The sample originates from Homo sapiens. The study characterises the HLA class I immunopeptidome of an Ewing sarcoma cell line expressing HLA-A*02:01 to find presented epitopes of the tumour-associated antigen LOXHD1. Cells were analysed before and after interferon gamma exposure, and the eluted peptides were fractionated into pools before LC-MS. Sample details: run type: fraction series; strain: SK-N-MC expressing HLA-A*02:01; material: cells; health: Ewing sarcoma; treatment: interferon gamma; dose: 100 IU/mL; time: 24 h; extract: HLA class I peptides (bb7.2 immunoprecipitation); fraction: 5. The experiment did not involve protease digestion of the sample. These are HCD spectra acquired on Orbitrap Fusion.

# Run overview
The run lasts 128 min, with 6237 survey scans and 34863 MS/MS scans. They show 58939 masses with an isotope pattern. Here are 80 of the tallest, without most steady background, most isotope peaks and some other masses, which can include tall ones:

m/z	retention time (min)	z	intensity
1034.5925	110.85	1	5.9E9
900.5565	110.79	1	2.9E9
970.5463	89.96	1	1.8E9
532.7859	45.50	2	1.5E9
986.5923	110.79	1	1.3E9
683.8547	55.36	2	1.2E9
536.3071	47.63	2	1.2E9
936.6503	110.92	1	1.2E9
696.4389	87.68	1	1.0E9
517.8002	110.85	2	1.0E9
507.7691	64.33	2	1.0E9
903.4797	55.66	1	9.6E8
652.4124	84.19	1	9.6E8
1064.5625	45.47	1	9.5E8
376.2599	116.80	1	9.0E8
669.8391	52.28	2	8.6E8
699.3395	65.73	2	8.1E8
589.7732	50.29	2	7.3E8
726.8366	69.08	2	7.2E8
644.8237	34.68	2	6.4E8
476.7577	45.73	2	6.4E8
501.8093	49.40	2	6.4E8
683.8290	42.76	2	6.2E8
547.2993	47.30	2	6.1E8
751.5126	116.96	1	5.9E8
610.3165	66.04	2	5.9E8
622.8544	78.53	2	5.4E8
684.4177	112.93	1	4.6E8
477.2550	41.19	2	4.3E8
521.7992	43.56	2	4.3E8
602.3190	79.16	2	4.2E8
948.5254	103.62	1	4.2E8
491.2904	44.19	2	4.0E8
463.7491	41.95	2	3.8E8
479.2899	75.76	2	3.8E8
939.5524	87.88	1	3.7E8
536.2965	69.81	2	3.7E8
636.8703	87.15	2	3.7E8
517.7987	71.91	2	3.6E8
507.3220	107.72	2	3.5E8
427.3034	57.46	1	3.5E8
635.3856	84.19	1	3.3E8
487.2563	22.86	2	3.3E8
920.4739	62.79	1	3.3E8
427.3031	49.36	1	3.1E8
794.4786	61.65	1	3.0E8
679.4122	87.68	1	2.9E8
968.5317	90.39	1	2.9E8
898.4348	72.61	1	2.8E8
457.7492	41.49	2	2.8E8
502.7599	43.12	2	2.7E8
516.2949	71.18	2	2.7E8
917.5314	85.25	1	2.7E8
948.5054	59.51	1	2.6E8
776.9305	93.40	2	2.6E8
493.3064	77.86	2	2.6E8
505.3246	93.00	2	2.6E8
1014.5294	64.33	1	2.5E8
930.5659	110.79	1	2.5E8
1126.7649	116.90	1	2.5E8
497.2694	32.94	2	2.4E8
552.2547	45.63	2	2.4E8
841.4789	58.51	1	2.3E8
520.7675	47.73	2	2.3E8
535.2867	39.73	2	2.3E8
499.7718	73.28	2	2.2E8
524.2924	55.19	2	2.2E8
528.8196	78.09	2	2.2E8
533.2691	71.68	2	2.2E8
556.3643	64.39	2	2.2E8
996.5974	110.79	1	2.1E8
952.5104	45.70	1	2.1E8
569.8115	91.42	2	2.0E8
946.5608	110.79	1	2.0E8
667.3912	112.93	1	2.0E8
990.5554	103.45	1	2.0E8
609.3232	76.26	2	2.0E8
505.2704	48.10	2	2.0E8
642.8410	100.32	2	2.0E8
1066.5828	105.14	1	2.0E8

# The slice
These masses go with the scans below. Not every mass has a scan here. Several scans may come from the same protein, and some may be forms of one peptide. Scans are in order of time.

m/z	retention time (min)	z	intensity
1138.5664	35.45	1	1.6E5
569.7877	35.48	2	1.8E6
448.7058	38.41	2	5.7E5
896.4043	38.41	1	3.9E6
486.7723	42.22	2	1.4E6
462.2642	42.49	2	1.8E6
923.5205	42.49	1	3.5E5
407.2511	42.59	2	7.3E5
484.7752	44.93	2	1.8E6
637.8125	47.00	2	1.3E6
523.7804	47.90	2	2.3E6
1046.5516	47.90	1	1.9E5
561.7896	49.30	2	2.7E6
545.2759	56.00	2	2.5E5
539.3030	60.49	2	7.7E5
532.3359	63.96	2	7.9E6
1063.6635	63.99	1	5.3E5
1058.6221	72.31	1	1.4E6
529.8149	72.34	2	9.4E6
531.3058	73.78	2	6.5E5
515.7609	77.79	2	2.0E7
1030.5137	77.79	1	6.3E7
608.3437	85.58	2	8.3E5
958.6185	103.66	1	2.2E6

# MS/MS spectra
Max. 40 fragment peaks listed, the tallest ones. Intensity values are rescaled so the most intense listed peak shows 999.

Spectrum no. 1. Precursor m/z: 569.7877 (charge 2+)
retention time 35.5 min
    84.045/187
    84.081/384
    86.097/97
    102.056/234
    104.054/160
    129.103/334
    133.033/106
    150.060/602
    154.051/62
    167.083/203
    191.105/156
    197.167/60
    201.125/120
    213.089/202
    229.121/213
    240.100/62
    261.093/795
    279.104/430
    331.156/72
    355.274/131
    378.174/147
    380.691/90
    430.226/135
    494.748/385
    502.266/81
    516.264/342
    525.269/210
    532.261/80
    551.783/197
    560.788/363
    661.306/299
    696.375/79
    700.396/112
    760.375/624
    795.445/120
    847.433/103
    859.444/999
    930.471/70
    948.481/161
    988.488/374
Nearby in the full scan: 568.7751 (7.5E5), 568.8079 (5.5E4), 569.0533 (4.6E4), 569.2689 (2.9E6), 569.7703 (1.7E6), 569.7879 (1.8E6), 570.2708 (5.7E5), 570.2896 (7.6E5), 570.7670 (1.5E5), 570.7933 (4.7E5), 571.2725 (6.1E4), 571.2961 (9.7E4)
Fragment ions: 191.105 -> y2, 355.274 -> b3, 700.396 -> b6, 847.433 -> b7, 948.481 -> b8, 525.269 -> b9^2, 930.471 -> b8-18, 516.264 -> b9-18^2, 560.788 -> prec-18^2, 84.045 -> imm. E-18, 84.081 -> imm. K-17, 86.097 -> imm. L/I, 102.056 -> imm. E, 104.054 -> imm. M
Assignment: KLIDTEM(ox)TTA - 0.99
Source protein: PIH1 domain-containing protein 2 (PIH1D2, Q8WWB5)
Further peaks fit a co-eluting peptide: KM(ox)QQEVVEM, 2+, precursor 569.27. Ions: 150.060 -> y1, 279.104 -> y2, 378.174 -> y3, 532.261 -> b4, 661.306 -> b5, 760.375 -> b6, 859.444 -> b7, 988.488 -> b8

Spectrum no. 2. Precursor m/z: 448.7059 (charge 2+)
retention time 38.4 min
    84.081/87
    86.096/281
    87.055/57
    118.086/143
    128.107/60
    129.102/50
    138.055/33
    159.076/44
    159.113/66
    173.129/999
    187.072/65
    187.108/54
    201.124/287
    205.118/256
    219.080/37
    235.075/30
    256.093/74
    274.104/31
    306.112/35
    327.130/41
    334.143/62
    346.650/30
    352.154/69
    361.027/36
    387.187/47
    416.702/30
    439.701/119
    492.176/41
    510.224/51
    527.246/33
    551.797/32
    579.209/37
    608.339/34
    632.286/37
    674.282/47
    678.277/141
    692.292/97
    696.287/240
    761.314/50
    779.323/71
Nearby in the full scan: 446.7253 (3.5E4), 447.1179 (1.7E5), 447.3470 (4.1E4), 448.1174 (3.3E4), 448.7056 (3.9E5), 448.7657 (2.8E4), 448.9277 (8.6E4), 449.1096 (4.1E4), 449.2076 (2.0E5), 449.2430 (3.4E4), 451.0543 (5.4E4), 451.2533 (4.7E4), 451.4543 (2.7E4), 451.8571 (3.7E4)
Fragment ions: 118.086 -> y1, 205.118 -> y2, 352.154 -> y3, 510.224 -> y5, 696.287 -> y7, 201.124 -> b2, 387.187 -> b4, 692.292 -> b7, 779.323 -> b8, 187.108 -> y2-18, 334.143 -> y3-18, 632.286 -> y7-64, 678.277 -> y7-18, 527.246 -> b6-18, 674.282 -> b7-18, 761.314 -> b8-18, 173.129 -> a2, 439.701 -> prec-18^2, 159.076 -> SA internal, 187.072 -> GE internal, 219.080 -> AM(ox) internal, 235.075 -> M(ox)S internal, 256.093 -> GES-18 internal, 274.104 -> GES internal, 306.112 -> SAM(ox) internal, 86.096 -> imm. L/I
Assignment: SIGESAM(ox)SV - 0.99
Source protein: Sec1 family domain-containing protein 2 (SCFD2, Q8WU76)

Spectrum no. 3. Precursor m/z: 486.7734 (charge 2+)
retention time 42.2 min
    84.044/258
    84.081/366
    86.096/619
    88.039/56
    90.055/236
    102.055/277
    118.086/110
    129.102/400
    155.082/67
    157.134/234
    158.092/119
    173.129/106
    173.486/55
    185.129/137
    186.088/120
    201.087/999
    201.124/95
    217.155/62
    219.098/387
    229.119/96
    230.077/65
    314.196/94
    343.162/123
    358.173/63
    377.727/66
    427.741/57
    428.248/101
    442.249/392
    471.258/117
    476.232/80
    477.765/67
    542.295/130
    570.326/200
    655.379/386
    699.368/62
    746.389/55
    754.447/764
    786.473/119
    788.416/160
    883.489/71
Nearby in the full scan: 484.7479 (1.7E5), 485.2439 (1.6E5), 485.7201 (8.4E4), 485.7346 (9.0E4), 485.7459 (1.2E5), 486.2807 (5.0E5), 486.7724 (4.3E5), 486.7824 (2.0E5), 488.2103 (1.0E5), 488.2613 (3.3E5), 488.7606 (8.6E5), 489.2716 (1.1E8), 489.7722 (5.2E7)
Fragment ions: 90.055 -> y1, 219.098 -> y2, 788.416 -> y7, 185.129 -> b2, 542.295 -> b5, 655.379 -> b6, 754.447 -> b7, 377.727 -> b7^2, 883.489 -> b8, 442.249 -> b8^2, 201.087 -> y2-18, 157.134 -> a2, 477.765 -> prec-18^2, 201.124 -> DL-28 internal, 229.119 -> DL internal, 230.077 -> ND internal, 343.162 -> NDL internal, 358.173 -> KND internal, 471.258 -> LKND internal, 84.044 -> imm. E-18, 84.081 -> imm. K-17, 86.096 -> imm. L/I, 88.039 -> imm. D, 102.055 -> imm. E
Assignment: ALKNDLVEA - 0.90
Source protein: F-actin-capping protein subunit beta (CAPZB, P47756)

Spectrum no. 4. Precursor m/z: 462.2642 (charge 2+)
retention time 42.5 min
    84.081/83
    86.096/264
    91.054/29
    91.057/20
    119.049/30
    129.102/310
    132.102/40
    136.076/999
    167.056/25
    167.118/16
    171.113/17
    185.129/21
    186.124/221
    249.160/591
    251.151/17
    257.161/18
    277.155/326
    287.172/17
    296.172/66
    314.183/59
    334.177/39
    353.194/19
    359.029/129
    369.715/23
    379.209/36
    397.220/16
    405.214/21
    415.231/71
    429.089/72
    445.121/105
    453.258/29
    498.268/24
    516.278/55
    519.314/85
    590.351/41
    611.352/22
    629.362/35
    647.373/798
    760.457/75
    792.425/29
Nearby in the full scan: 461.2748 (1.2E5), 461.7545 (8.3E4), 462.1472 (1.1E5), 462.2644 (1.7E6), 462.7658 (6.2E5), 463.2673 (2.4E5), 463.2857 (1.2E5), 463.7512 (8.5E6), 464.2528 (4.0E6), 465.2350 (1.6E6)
Fragment ions: 132.102 -> y1, 519.314 -> y5, 590.351 -> y6, 647.373 -> y7, 760.457 -> y8, 277.155 -> b2, 334.177 -> b3, 405.214 -> b4, 792.425 -> b8, 629.362 -> y7-18, 249.160 -> a2, 453.258 -> prec-18^2, 171.113 -> LG internal, 186.124 -> GK internal, 257.161 -> AGK internal, 287.172 -> GKT internal, 314.183 -> GAGK internal, 84.081 -> imm. K-17, 86.096 -> imm. L/I, 136.076 -> imm. Y
Assignment: YLGAGKTTL - 0.99
Source protein: Zinc-regulated GTPase metalloprotein activator 1E (ZNG1E, Q5RIA9) (or a close relative)

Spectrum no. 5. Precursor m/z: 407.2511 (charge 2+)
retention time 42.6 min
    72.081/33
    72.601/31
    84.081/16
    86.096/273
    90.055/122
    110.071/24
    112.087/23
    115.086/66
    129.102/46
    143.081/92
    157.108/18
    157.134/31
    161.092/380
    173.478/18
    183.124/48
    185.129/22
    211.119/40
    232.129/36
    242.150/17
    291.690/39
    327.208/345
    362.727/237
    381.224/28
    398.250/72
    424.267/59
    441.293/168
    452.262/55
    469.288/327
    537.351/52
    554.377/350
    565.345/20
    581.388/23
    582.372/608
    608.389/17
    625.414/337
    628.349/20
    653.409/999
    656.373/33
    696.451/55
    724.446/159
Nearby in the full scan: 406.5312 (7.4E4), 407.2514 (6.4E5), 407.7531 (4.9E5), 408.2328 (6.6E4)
Fragment ions: 90.055 -> y1, 161.092 -> y2, 232.129 -> y3, 398.250 -> b4, 469.288 -> b5, 582.372 -> b6, 291.690 -> b6^2, 653.409 -> b7, 327.208 -> b7^2, 724.446 -> b8, 362.727 -> b8^2, 143.081 -> y2-18, 211.119 -> b2-17, 381.224 -> b4-17, 452.262 -> b5-17, 565.345 -> b6-17, 441.293 -> a5, 554.377 -> a6, 625.414 -> a7, 696.451 -> a8, 157.134 -> AL-28 internal, 185.129 -> AL internal, 242.150 -> ALG internal, 86.096 -> imm. L/I, 112.087 -> imm. R-17
Assignment: RALGALAAA - 0.65; alternatively RLQAIAAA - 0.35
Another sequence also explains some of the peaks.
Source protein: 2'-5'-oligoadenylate synthase 3 (OAS3, Q9Y6K5), if the peptide is right

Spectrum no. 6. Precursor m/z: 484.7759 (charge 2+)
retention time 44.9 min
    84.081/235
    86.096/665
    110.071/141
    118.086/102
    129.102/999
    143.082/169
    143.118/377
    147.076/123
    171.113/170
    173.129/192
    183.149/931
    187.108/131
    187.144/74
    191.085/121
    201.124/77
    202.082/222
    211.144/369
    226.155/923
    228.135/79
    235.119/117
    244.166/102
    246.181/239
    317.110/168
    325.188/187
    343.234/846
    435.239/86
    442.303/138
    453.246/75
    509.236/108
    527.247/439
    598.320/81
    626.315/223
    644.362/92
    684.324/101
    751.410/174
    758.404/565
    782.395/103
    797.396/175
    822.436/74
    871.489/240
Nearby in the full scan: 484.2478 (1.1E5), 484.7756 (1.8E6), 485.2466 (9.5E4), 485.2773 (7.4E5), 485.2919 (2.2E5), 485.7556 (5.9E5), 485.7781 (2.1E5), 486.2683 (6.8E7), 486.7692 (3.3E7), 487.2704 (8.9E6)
Fragment ions: 118.086 -> y1, 246.181 -> y2, 343.234 -> y3, 442.303 -> y4, 644.362 -> y6, 758.404 -> y7, 871.489 -> y8, 211.144 -> b2, 325.188 -> b3, 527.247 -> b5, 626.315 -> b6, 509.236 -> b5-18, 183.149 -> a2, 598.320 -> a6, 202.082 -> NS internal, 226.155 -> PK internal, 228.135 -> LN internal, 317.110 -> NSD internal, 84.081 -> imm. K-17, 86.096 -> imm. L/I
Assignment: PLNSDVPKV - 0.99
Source protein: Ubiquitin conjugation factor E4 B (UBE4B, O95155)

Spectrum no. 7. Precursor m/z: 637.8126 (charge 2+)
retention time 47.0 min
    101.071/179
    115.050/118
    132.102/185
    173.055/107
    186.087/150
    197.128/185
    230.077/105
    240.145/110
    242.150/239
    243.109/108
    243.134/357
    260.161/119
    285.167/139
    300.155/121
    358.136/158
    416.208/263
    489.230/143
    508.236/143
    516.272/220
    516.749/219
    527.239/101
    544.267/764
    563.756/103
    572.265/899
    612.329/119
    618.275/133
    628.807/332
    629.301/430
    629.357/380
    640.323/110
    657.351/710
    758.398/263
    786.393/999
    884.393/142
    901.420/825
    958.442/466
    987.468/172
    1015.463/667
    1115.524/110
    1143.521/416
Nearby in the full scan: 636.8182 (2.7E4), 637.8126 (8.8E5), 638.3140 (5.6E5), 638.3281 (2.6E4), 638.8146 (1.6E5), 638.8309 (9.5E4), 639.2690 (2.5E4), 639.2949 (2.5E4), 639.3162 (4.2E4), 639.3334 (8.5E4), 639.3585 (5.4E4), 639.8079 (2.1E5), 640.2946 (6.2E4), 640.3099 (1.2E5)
Fragment ions: 132.102 -> y1, 260.161 -> y2, 489.230 -> y5, 618.275 -> y6, 285.167 -> b2, 416.208 -> b3, 544.267 -> b4, 657.351 -> b5, 786.393 -> b6, 901.420 -> b7, 958.442 -> b8, 1015.463 -> b9, 508.236 -> b9^2, 1143.521 -> b10, 572.265 -> b10^2, 242.150 -> y2-18, 243.134 -> y2-17, 300.155 -> y3-17, 527.239 -> b4-17, 640.323 -> b5-17, 884.393 -> b7-17, 563.756 -> b10-17^2, 516.272 -> a4, 629.357 -> a5, 758.398 -> a6, 987.468 -> a9, 1115.524 -> a10, 628.807 -> prec-18^2, 629.301 -> prec-17^2, 115.050 -> GG internal, 173.055 -> DG internal, 186.087 -> GQ internal, 230.077 -> DGG internal, 243.109 -> GGQ internal, 358.136 -> DGGQ internal, 101.071 -> imm. Q
Assignment: RQMQLEDGGQL - 0.99
Source protein: Ribosome biogenesis protein SLX9 homolog (SLX9, Q9NSI2)

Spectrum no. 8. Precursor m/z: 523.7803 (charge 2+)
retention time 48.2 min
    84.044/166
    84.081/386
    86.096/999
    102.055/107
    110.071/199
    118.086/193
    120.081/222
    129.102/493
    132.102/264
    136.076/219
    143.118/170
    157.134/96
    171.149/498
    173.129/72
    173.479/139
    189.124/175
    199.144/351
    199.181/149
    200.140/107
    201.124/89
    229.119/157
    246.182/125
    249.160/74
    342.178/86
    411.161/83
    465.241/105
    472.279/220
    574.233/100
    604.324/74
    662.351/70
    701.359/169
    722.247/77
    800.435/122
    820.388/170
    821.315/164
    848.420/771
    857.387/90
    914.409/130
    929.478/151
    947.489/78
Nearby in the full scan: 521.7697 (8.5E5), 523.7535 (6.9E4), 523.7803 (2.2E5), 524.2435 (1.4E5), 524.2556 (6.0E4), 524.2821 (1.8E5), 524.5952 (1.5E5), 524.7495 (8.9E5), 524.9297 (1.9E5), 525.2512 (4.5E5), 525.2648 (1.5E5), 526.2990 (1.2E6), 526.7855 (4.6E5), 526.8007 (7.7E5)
Fragment ions: 118.086 -> y1, 246.182 -> y2, 472.279 -> y4, 701.359 -> y6, 848.420 -> y7, 947.489 -> y8, 199.144 -> b2, 929.478 -> b8, 465.241 -> b8^2, 342.178 -> y6-18^2, 171.149 -> a2, 84.044 -> imm. E-18, 84.081 -> imm. K-17, 102.055 -> imm. E, 120.081 -> imm. F
Assignment: VVFNDPEKV - 0.99
Source protein: Thioredoxin-interacting protein (TXNIP, Q9H3M7)

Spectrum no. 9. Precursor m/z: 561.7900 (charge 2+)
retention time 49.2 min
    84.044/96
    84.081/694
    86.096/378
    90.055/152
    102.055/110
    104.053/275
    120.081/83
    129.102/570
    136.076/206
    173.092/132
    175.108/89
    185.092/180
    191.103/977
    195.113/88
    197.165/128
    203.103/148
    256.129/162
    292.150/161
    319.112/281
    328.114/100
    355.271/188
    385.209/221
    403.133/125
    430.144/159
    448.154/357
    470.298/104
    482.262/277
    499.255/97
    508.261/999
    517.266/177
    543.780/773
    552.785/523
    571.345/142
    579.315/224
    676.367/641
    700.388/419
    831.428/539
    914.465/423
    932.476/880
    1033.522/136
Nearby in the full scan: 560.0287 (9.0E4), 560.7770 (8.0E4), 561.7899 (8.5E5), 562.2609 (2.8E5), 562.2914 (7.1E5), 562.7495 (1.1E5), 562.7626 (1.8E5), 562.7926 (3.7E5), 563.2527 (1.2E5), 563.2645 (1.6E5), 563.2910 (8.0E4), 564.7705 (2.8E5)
Against scan 1, this peptide measures about 16.00 Da lighter. The peaks in common include scan 1's b3, b6 and y2. Shifted by that mass, divided by the ion's charge: that scan's b7 to 831.428, b8 to 932.476, b9^2 to 517.266.
Fragment ions: 90.055 -> y1, 191.103 -> y2, 292.150 -> y3, 355.271 -> b3, 470.298 -> b4, 571.345 -> b5, 700.388 -> b6, 831.428 -> b7, 932.476 -> b8, 1033.522 -> b9, 517.266 -> b9^2, 173.092 -> y2-18, 914.465 -> b8-18, 508.261 -> b9-18^2, 552.785 -> prec-18^2, 175.108 -> TT-28 internal, 185.092 -> TT-18 internal, 203.103 -> TT internal, 84.044 -> imm. E-18, 84.081 -> imm. K-17, 86.096 -> imm. L/I, 102.055 -> imm. E, 104.053 -> imm. M
Assignment: KLIDTEMTTA - 0.99
Source protein: PIH1 domain-containing protein 2 (PIH1D2, Q8WWB5)

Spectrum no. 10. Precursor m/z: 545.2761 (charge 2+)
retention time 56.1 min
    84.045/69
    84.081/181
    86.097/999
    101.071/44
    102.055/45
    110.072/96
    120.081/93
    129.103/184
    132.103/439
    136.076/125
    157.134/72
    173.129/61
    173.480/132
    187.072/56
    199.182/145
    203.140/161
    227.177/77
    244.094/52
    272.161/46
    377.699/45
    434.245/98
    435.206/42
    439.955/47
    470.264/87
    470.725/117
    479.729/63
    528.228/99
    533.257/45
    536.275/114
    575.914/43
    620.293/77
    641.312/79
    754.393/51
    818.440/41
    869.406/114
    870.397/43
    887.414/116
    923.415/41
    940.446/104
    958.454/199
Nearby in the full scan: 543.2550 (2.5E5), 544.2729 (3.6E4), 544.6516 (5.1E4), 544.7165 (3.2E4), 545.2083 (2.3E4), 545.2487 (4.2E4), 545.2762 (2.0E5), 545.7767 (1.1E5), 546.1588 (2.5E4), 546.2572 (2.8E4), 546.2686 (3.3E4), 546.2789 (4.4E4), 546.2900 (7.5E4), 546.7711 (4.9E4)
Fragment ions: 132.103 -> y1, 203.140 -> y2, 533.257 -> y6, 620.293 -> y7, 227.177 -> b2, 470.264 -> b4, 887.414 -> b9, 958.454 -> b10, 272.161 -> y3-18, 869.406 -> b9-18, 870.397 -> b9-17, 940.446 -> b10-18, 199.182 -> a2, 536.275 -> prec-18^2, 187.072 -> GE internal, 244.094 -> NE internal, 84.045 -> imm. E-18, 86.097 -> imm. L/I, 102.055 -> imm. E
Assignment: ILNESGEGSAL - 0.99
Source protein: Zinc-regulated GTPase metalloprotein activator 1E (ZNG1E, Q5RIA9) (or a close relative)

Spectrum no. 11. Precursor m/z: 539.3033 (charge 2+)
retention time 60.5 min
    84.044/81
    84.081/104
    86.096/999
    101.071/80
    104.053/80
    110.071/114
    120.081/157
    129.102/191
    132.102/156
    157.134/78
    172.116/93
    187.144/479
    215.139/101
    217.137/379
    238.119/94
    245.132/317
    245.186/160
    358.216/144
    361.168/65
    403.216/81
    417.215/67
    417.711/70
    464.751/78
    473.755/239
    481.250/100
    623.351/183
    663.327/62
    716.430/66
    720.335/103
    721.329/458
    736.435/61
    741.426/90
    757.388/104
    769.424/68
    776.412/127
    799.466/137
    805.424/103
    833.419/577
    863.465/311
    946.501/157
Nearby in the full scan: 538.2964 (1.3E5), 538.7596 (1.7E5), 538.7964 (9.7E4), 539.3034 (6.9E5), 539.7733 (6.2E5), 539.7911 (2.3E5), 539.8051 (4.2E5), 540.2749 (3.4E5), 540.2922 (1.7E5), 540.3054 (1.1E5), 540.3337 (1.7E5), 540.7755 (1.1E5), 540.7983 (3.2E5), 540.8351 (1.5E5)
Fragment ions: 132.102 -> y1, 245.186 -> y2, 716.430 -> y6, 863.465 -> y7, 215.139 -> b2, 720.335 -> b6, 833.419 -> b7, 417.215 -> b7^2, 946.501 -> b8, 473.755 -> b8^2, 799.466 -> y7-64, 769.424 -> b7-64, 464.751 -> b8-18^2, 187.144 -> a2, 805.424 -> a7, 86.096 -> imm. L/I, 104.053 -> imm. M
Assignment: TIM(ox)DRSIIL - 0.99
Source protein: Ubiquitin conjugation factor E4 B (UBE4B, O95155)

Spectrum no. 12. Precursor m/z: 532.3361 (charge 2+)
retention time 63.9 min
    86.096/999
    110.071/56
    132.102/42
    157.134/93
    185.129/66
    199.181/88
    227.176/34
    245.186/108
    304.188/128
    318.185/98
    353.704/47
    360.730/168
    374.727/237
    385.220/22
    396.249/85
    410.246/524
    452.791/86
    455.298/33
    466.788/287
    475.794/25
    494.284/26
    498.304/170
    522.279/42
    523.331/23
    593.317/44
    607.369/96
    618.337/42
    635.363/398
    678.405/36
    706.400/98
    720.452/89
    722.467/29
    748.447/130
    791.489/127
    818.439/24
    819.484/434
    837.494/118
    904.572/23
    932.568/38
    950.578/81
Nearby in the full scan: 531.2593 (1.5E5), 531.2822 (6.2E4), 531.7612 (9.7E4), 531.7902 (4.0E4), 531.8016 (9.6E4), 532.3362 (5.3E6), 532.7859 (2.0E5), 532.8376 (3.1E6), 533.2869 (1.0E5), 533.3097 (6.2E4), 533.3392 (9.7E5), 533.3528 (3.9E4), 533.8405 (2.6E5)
Fragment ions: 132.102 -> y1, 245.186 -> y2, 722.467 -> y6, 837.494 -> y7, 950.578 -> y8, 475.794 -> y8^2, 227.176 -> b2, 498.304 -> b4, 635.363 -> b5, 318.185 -> b5^2, 748.447 -> b6, 374.727 -> b6^2, 819.484 -> b7, 410.246 -> b7^2, 932.568 -> b8, 466.788 -> b8^2, 618.337 -> b5-17, 199.181 -> a2, 607.369 -> a5, 720.452 -> a6, 791.489 -> a7, 904.572 -> a8, 523.331 -> prec-18^2, 157.134 -> LA-28 internal, 185.129 -> LA internal, 385.220 -> LDR internal, 522.279 -> LDRH internal, 86.096 -> imm. L/I, 110.071 -> imm. H
Assignment: ILDRHLAIL - 0.99
Source protein: Thioredoxin domain-containing protein 9 (TXNDC9, O14530)

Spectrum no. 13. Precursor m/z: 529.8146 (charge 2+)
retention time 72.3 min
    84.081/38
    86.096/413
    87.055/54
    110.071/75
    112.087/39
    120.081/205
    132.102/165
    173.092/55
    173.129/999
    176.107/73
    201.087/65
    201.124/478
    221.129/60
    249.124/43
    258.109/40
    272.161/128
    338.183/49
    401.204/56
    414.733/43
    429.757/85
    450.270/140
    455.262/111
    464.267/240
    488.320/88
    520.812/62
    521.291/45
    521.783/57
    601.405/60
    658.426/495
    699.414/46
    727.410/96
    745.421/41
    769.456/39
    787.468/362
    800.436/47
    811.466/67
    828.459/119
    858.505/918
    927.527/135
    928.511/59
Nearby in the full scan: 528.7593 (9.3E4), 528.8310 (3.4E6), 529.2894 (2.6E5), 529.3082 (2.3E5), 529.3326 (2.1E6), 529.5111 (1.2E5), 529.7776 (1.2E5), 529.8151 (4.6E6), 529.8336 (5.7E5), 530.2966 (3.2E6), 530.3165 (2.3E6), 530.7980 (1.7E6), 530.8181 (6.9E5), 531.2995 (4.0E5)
Fragment ions: 132.102 -> y1, 488.320 -> y4, 601.405 -> y5, 658.426 -> y6, 787.468 -> y7, 858.505 -> y8, 429.757 -> y8^2, 201.124 -> b2, 272.161 -> b3, 401.204 -> b4, 727.410 -> b7, 828.459 -> b8, 414.733 -> b8^2, 927.527 -> b9, 464.267 -> b9^2, 769.456 -> y7-18, 455.262 -> b9-18^2, 173.129 -> a2, 699.414 -> a7, 520.812 -> prec-18^2, 173.092 -> AE-28 internal, 201.087 -> AE internal, 258.109 -> AEG internal, 86.096 -> imm. L/I, 112.087 -> imm. R-17
Assignment: SLAEGLRTVL - 0.99
Source protein: 2'-5'-oligoadenylate synthase 3 (OAS3, Q9Y6K5)

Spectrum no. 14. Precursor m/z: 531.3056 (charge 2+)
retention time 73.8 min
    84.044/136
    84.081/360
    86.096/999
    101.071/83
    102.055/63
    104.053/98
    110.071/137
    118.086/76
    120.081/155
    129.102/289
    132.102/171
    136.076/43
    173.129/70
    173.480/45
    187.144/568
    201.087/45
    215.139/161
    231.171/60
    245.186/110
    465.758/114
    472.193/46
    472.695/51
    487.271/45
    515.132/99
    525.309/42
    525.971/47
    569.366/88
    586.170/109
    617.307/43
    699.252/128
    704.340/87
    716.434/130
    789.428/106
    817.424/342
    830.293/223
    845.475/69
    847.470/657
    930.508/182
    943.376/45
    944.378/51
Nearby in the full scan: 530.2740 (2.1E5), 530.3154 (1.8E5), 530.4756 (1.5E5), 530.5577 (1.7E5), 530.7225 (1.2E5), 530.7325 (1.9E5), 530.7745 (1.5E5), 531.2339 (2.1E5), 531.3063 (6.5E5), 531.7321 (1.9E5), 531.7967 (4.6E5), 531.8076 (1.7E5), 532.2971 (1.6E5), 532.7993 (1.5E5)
Relative to scan 11, the neutral mass is about 16.00 Da lighter. Shared peaks include scan 11's b2, y1, y2 and y6. Moved by the same mass, divided by the ion's charge: scan 11's b6 to 704.340, b7 to 817.424, b8 to 930.508, b8^2 to 465.758, y7 to 847.470.
Fragment ions: 132.102 -> y1, 245.186 -> y2, 716.434 -> y6, 847.470 -> y7, 215.139 -> b2, 617.307 -> b5, 704.340 -> b6, 817.424 -> b7, 930.508 -> b8, 465.758 -> b8^2, 187.144 -> a2, 789.428 -> a7, 86.096 -> imm. L/I, 104.053 -> imm. M
Assignment: TIMDRSIIL - 0.99
Source protein: Ubiquitin conjugation factor E4 B (UBE4B, O95155)

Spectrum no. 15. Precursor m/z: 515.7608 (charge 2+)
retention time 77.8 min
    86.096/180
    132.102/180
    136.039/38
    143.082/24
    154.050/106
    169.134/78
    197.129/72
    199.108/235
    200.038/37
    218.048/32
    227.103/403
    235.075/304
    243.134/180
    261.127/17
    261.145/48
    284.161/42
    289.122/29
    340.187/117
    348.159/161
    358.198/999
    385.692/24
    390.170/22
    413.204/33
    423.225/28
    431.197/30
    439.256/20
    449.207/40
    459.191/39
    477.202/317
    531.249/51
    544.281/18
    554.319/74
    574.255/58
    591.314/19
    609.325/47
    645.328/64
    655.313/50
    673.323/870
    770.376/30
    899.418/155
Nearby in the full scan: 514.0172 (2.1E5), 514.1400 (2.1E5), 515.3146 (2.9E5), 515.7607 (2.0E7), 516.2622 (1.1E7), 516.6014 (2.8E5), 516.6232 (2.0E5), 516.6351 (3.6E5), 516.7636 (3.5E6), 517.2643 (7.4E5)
Fragment ions: 132.102 -> y1, 261.145 -> y2, 358.198 -> y3, 554.319 -> y5, 235.075 -> b2, 348.159 -> b3, 477.202 -> b4, 574.255 -> b5, 673.323 -> b6, 770.376 -> b7, 899.418 -> b8, 243.134 -> y2-18, 340.187 -> y3-18, 439.256 -> y4-18, 284.161 -> b3-64, 413.204 -> b4-64, 459.191 -> b4-18, 609.325 -> b6-64, 655.313 -> b6-18, 449.207 -> a4, 645.328 -> a6, 169.134 -> PV-28 internal, 197.129 -> PV internal, 199.108 -> EP-28 internal, 227.103 -> EP internal, 261.127 -> M(ox)L internal, 390.170 -> M(ox)LE internal, 423.225 -> EPVP internal, 86.096 -> imm. L/I
Assignment: SM(ox)LEPVPEL - 0.99
Source protein: Ubiquitin conjugation factor E4 B (UBE4B, O95155)

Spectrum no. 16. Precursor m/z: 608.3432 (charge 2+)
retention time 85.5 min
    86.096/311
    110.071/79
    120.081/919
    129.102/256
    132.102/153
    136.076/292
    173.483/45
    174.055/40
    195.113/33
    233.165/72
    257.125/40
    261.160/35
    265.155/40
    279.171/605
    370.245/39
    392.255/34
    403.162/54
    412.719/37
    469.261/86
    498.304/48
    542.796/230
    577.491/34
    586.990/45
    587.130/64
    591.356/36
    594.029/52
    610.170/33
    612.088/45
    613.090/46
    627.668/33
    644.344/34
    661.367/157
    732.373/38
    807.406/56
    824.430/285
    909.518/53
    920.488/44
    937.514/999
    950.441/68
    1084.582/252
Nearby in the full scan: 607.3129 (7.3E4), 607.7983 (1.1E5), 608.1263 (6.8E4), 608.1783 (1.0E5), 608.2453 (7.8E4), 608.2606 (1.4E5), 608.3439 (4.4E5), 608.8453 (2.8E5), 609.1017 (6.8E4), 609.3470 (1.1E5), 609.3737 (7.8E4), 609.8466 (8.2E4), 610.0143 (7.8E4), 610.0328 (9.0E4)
Fragment ions: 132.102 -> y1, 279.171 -> y2, 392.255 -> y3, 370.245 -> b3, 498.304 -> b4, 661.367 -> b5, 824.430 -> b6, 412.719 -> b6^2, 937.514 -> b7, 469.261 -> b7^2, 1084.582 -> b8, 542.796 -> b8^2, 261.160 -> y2-18, 644.344 -> b5-17, 807.406 -> b6-17, 920.488 -> b7-17, 909.518 -> a7, 257.125 -> QQ internal, 86.096 -> imm. L/I, 120.081 -> imm. F, 136.076 -> imm. Y
Assignment: KLQQYYIFI - 0.99
Source protein: Probable ATP-dependent RNA helicase DDX47 (DDX47, Q9H0S4)

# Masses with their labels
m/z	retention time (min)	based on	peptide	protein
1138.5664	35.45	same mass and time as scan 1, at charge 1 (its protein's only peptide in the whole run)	KLIDTEM(ox)TTA	PIH1D2 (rests on one peptide)
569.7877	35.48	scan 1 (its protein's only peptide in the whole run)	KLIDTEM(ox)TTA	PIH1D2 (rests on one peptide)
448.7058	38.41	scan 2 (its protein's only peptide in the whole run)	SIGESAM(ox)SV	SCFD2 (rests on one peptide)
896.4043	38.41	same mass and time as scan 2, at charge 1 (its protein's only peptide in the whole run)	SIGESAM(ox)SV	SCFD2 (rests on one peptide)
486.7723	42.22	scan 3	ALKNDLVEA	CAPZB
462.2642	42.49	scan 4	YLGAGKTTL	ZNG1E (or a close relative)
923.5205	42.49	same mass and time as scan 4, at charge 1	YLGAGKTTL	ZNG1E (or a close relative)
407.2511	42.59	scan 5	RALGALAAA (uncertain)	OAS3, if the peptide is right
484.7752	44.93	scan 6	PLNSDVPKV	UBE4B
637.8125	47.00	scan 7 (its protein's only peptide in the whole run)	RQMQLEDGGQL	SLX9 (rests on one peptide)
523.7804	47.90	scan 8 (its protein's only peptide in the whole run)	VVFNDPEKV	TXNIP (rests on one peptide)
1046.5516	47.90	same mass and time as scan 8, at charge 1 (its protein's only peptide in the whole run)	VVFNDPEKV	TXNIP (rests on one peptide)
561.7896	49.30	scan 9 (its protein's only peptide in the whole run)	KLIDTEMTTA	PIH1D2 (rests on one peptide)
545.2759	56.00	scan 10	ILNESGEGSAL	ZNG1E (or a close relative)
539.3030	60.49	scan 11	TIM(ox)DRSIIL	UBE4B
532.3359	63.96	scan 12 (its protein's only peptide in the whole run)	ILDRHLAIL	TXNDC9 (rests on one peptide)
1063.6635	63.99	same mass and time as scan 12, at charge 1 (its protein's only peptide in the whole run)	ILDRHLAIL	TXNDC9 (rests on one peptide)
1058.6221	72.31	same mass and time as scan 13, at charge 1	SLAEGLRTVL	OAS3
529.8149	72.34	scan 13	SLAEGLRTVL	OAS3
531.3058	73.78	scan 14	TIMDRSIIL	UBE4B
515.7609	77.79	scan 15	SM(ox)LEPVPEL	UBE4B
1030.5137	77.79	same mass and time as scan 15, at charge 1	SM(ox)LEPVPEL	UBE4B
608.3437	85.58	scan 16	KLQQYYIFI	DDX47
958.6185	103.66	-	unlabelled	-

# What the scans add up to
- Scans 4 and 10: 2 peptides of Zinc-regulated GTPase metalloprotein activator 1E (ZNG1E, Q5RIA9). These scans cover residues 50-58 and 74-84 of its 395 residues. Each could also come from a close relative.
- Scans 6, 11, 14 and 15: 3 peptides of Ubiquitin conjugation factor E4 B (UBE4B, O95155). These scans cover residues 868-876, 1251-1259 and 1278-1286 of its 1302 residues.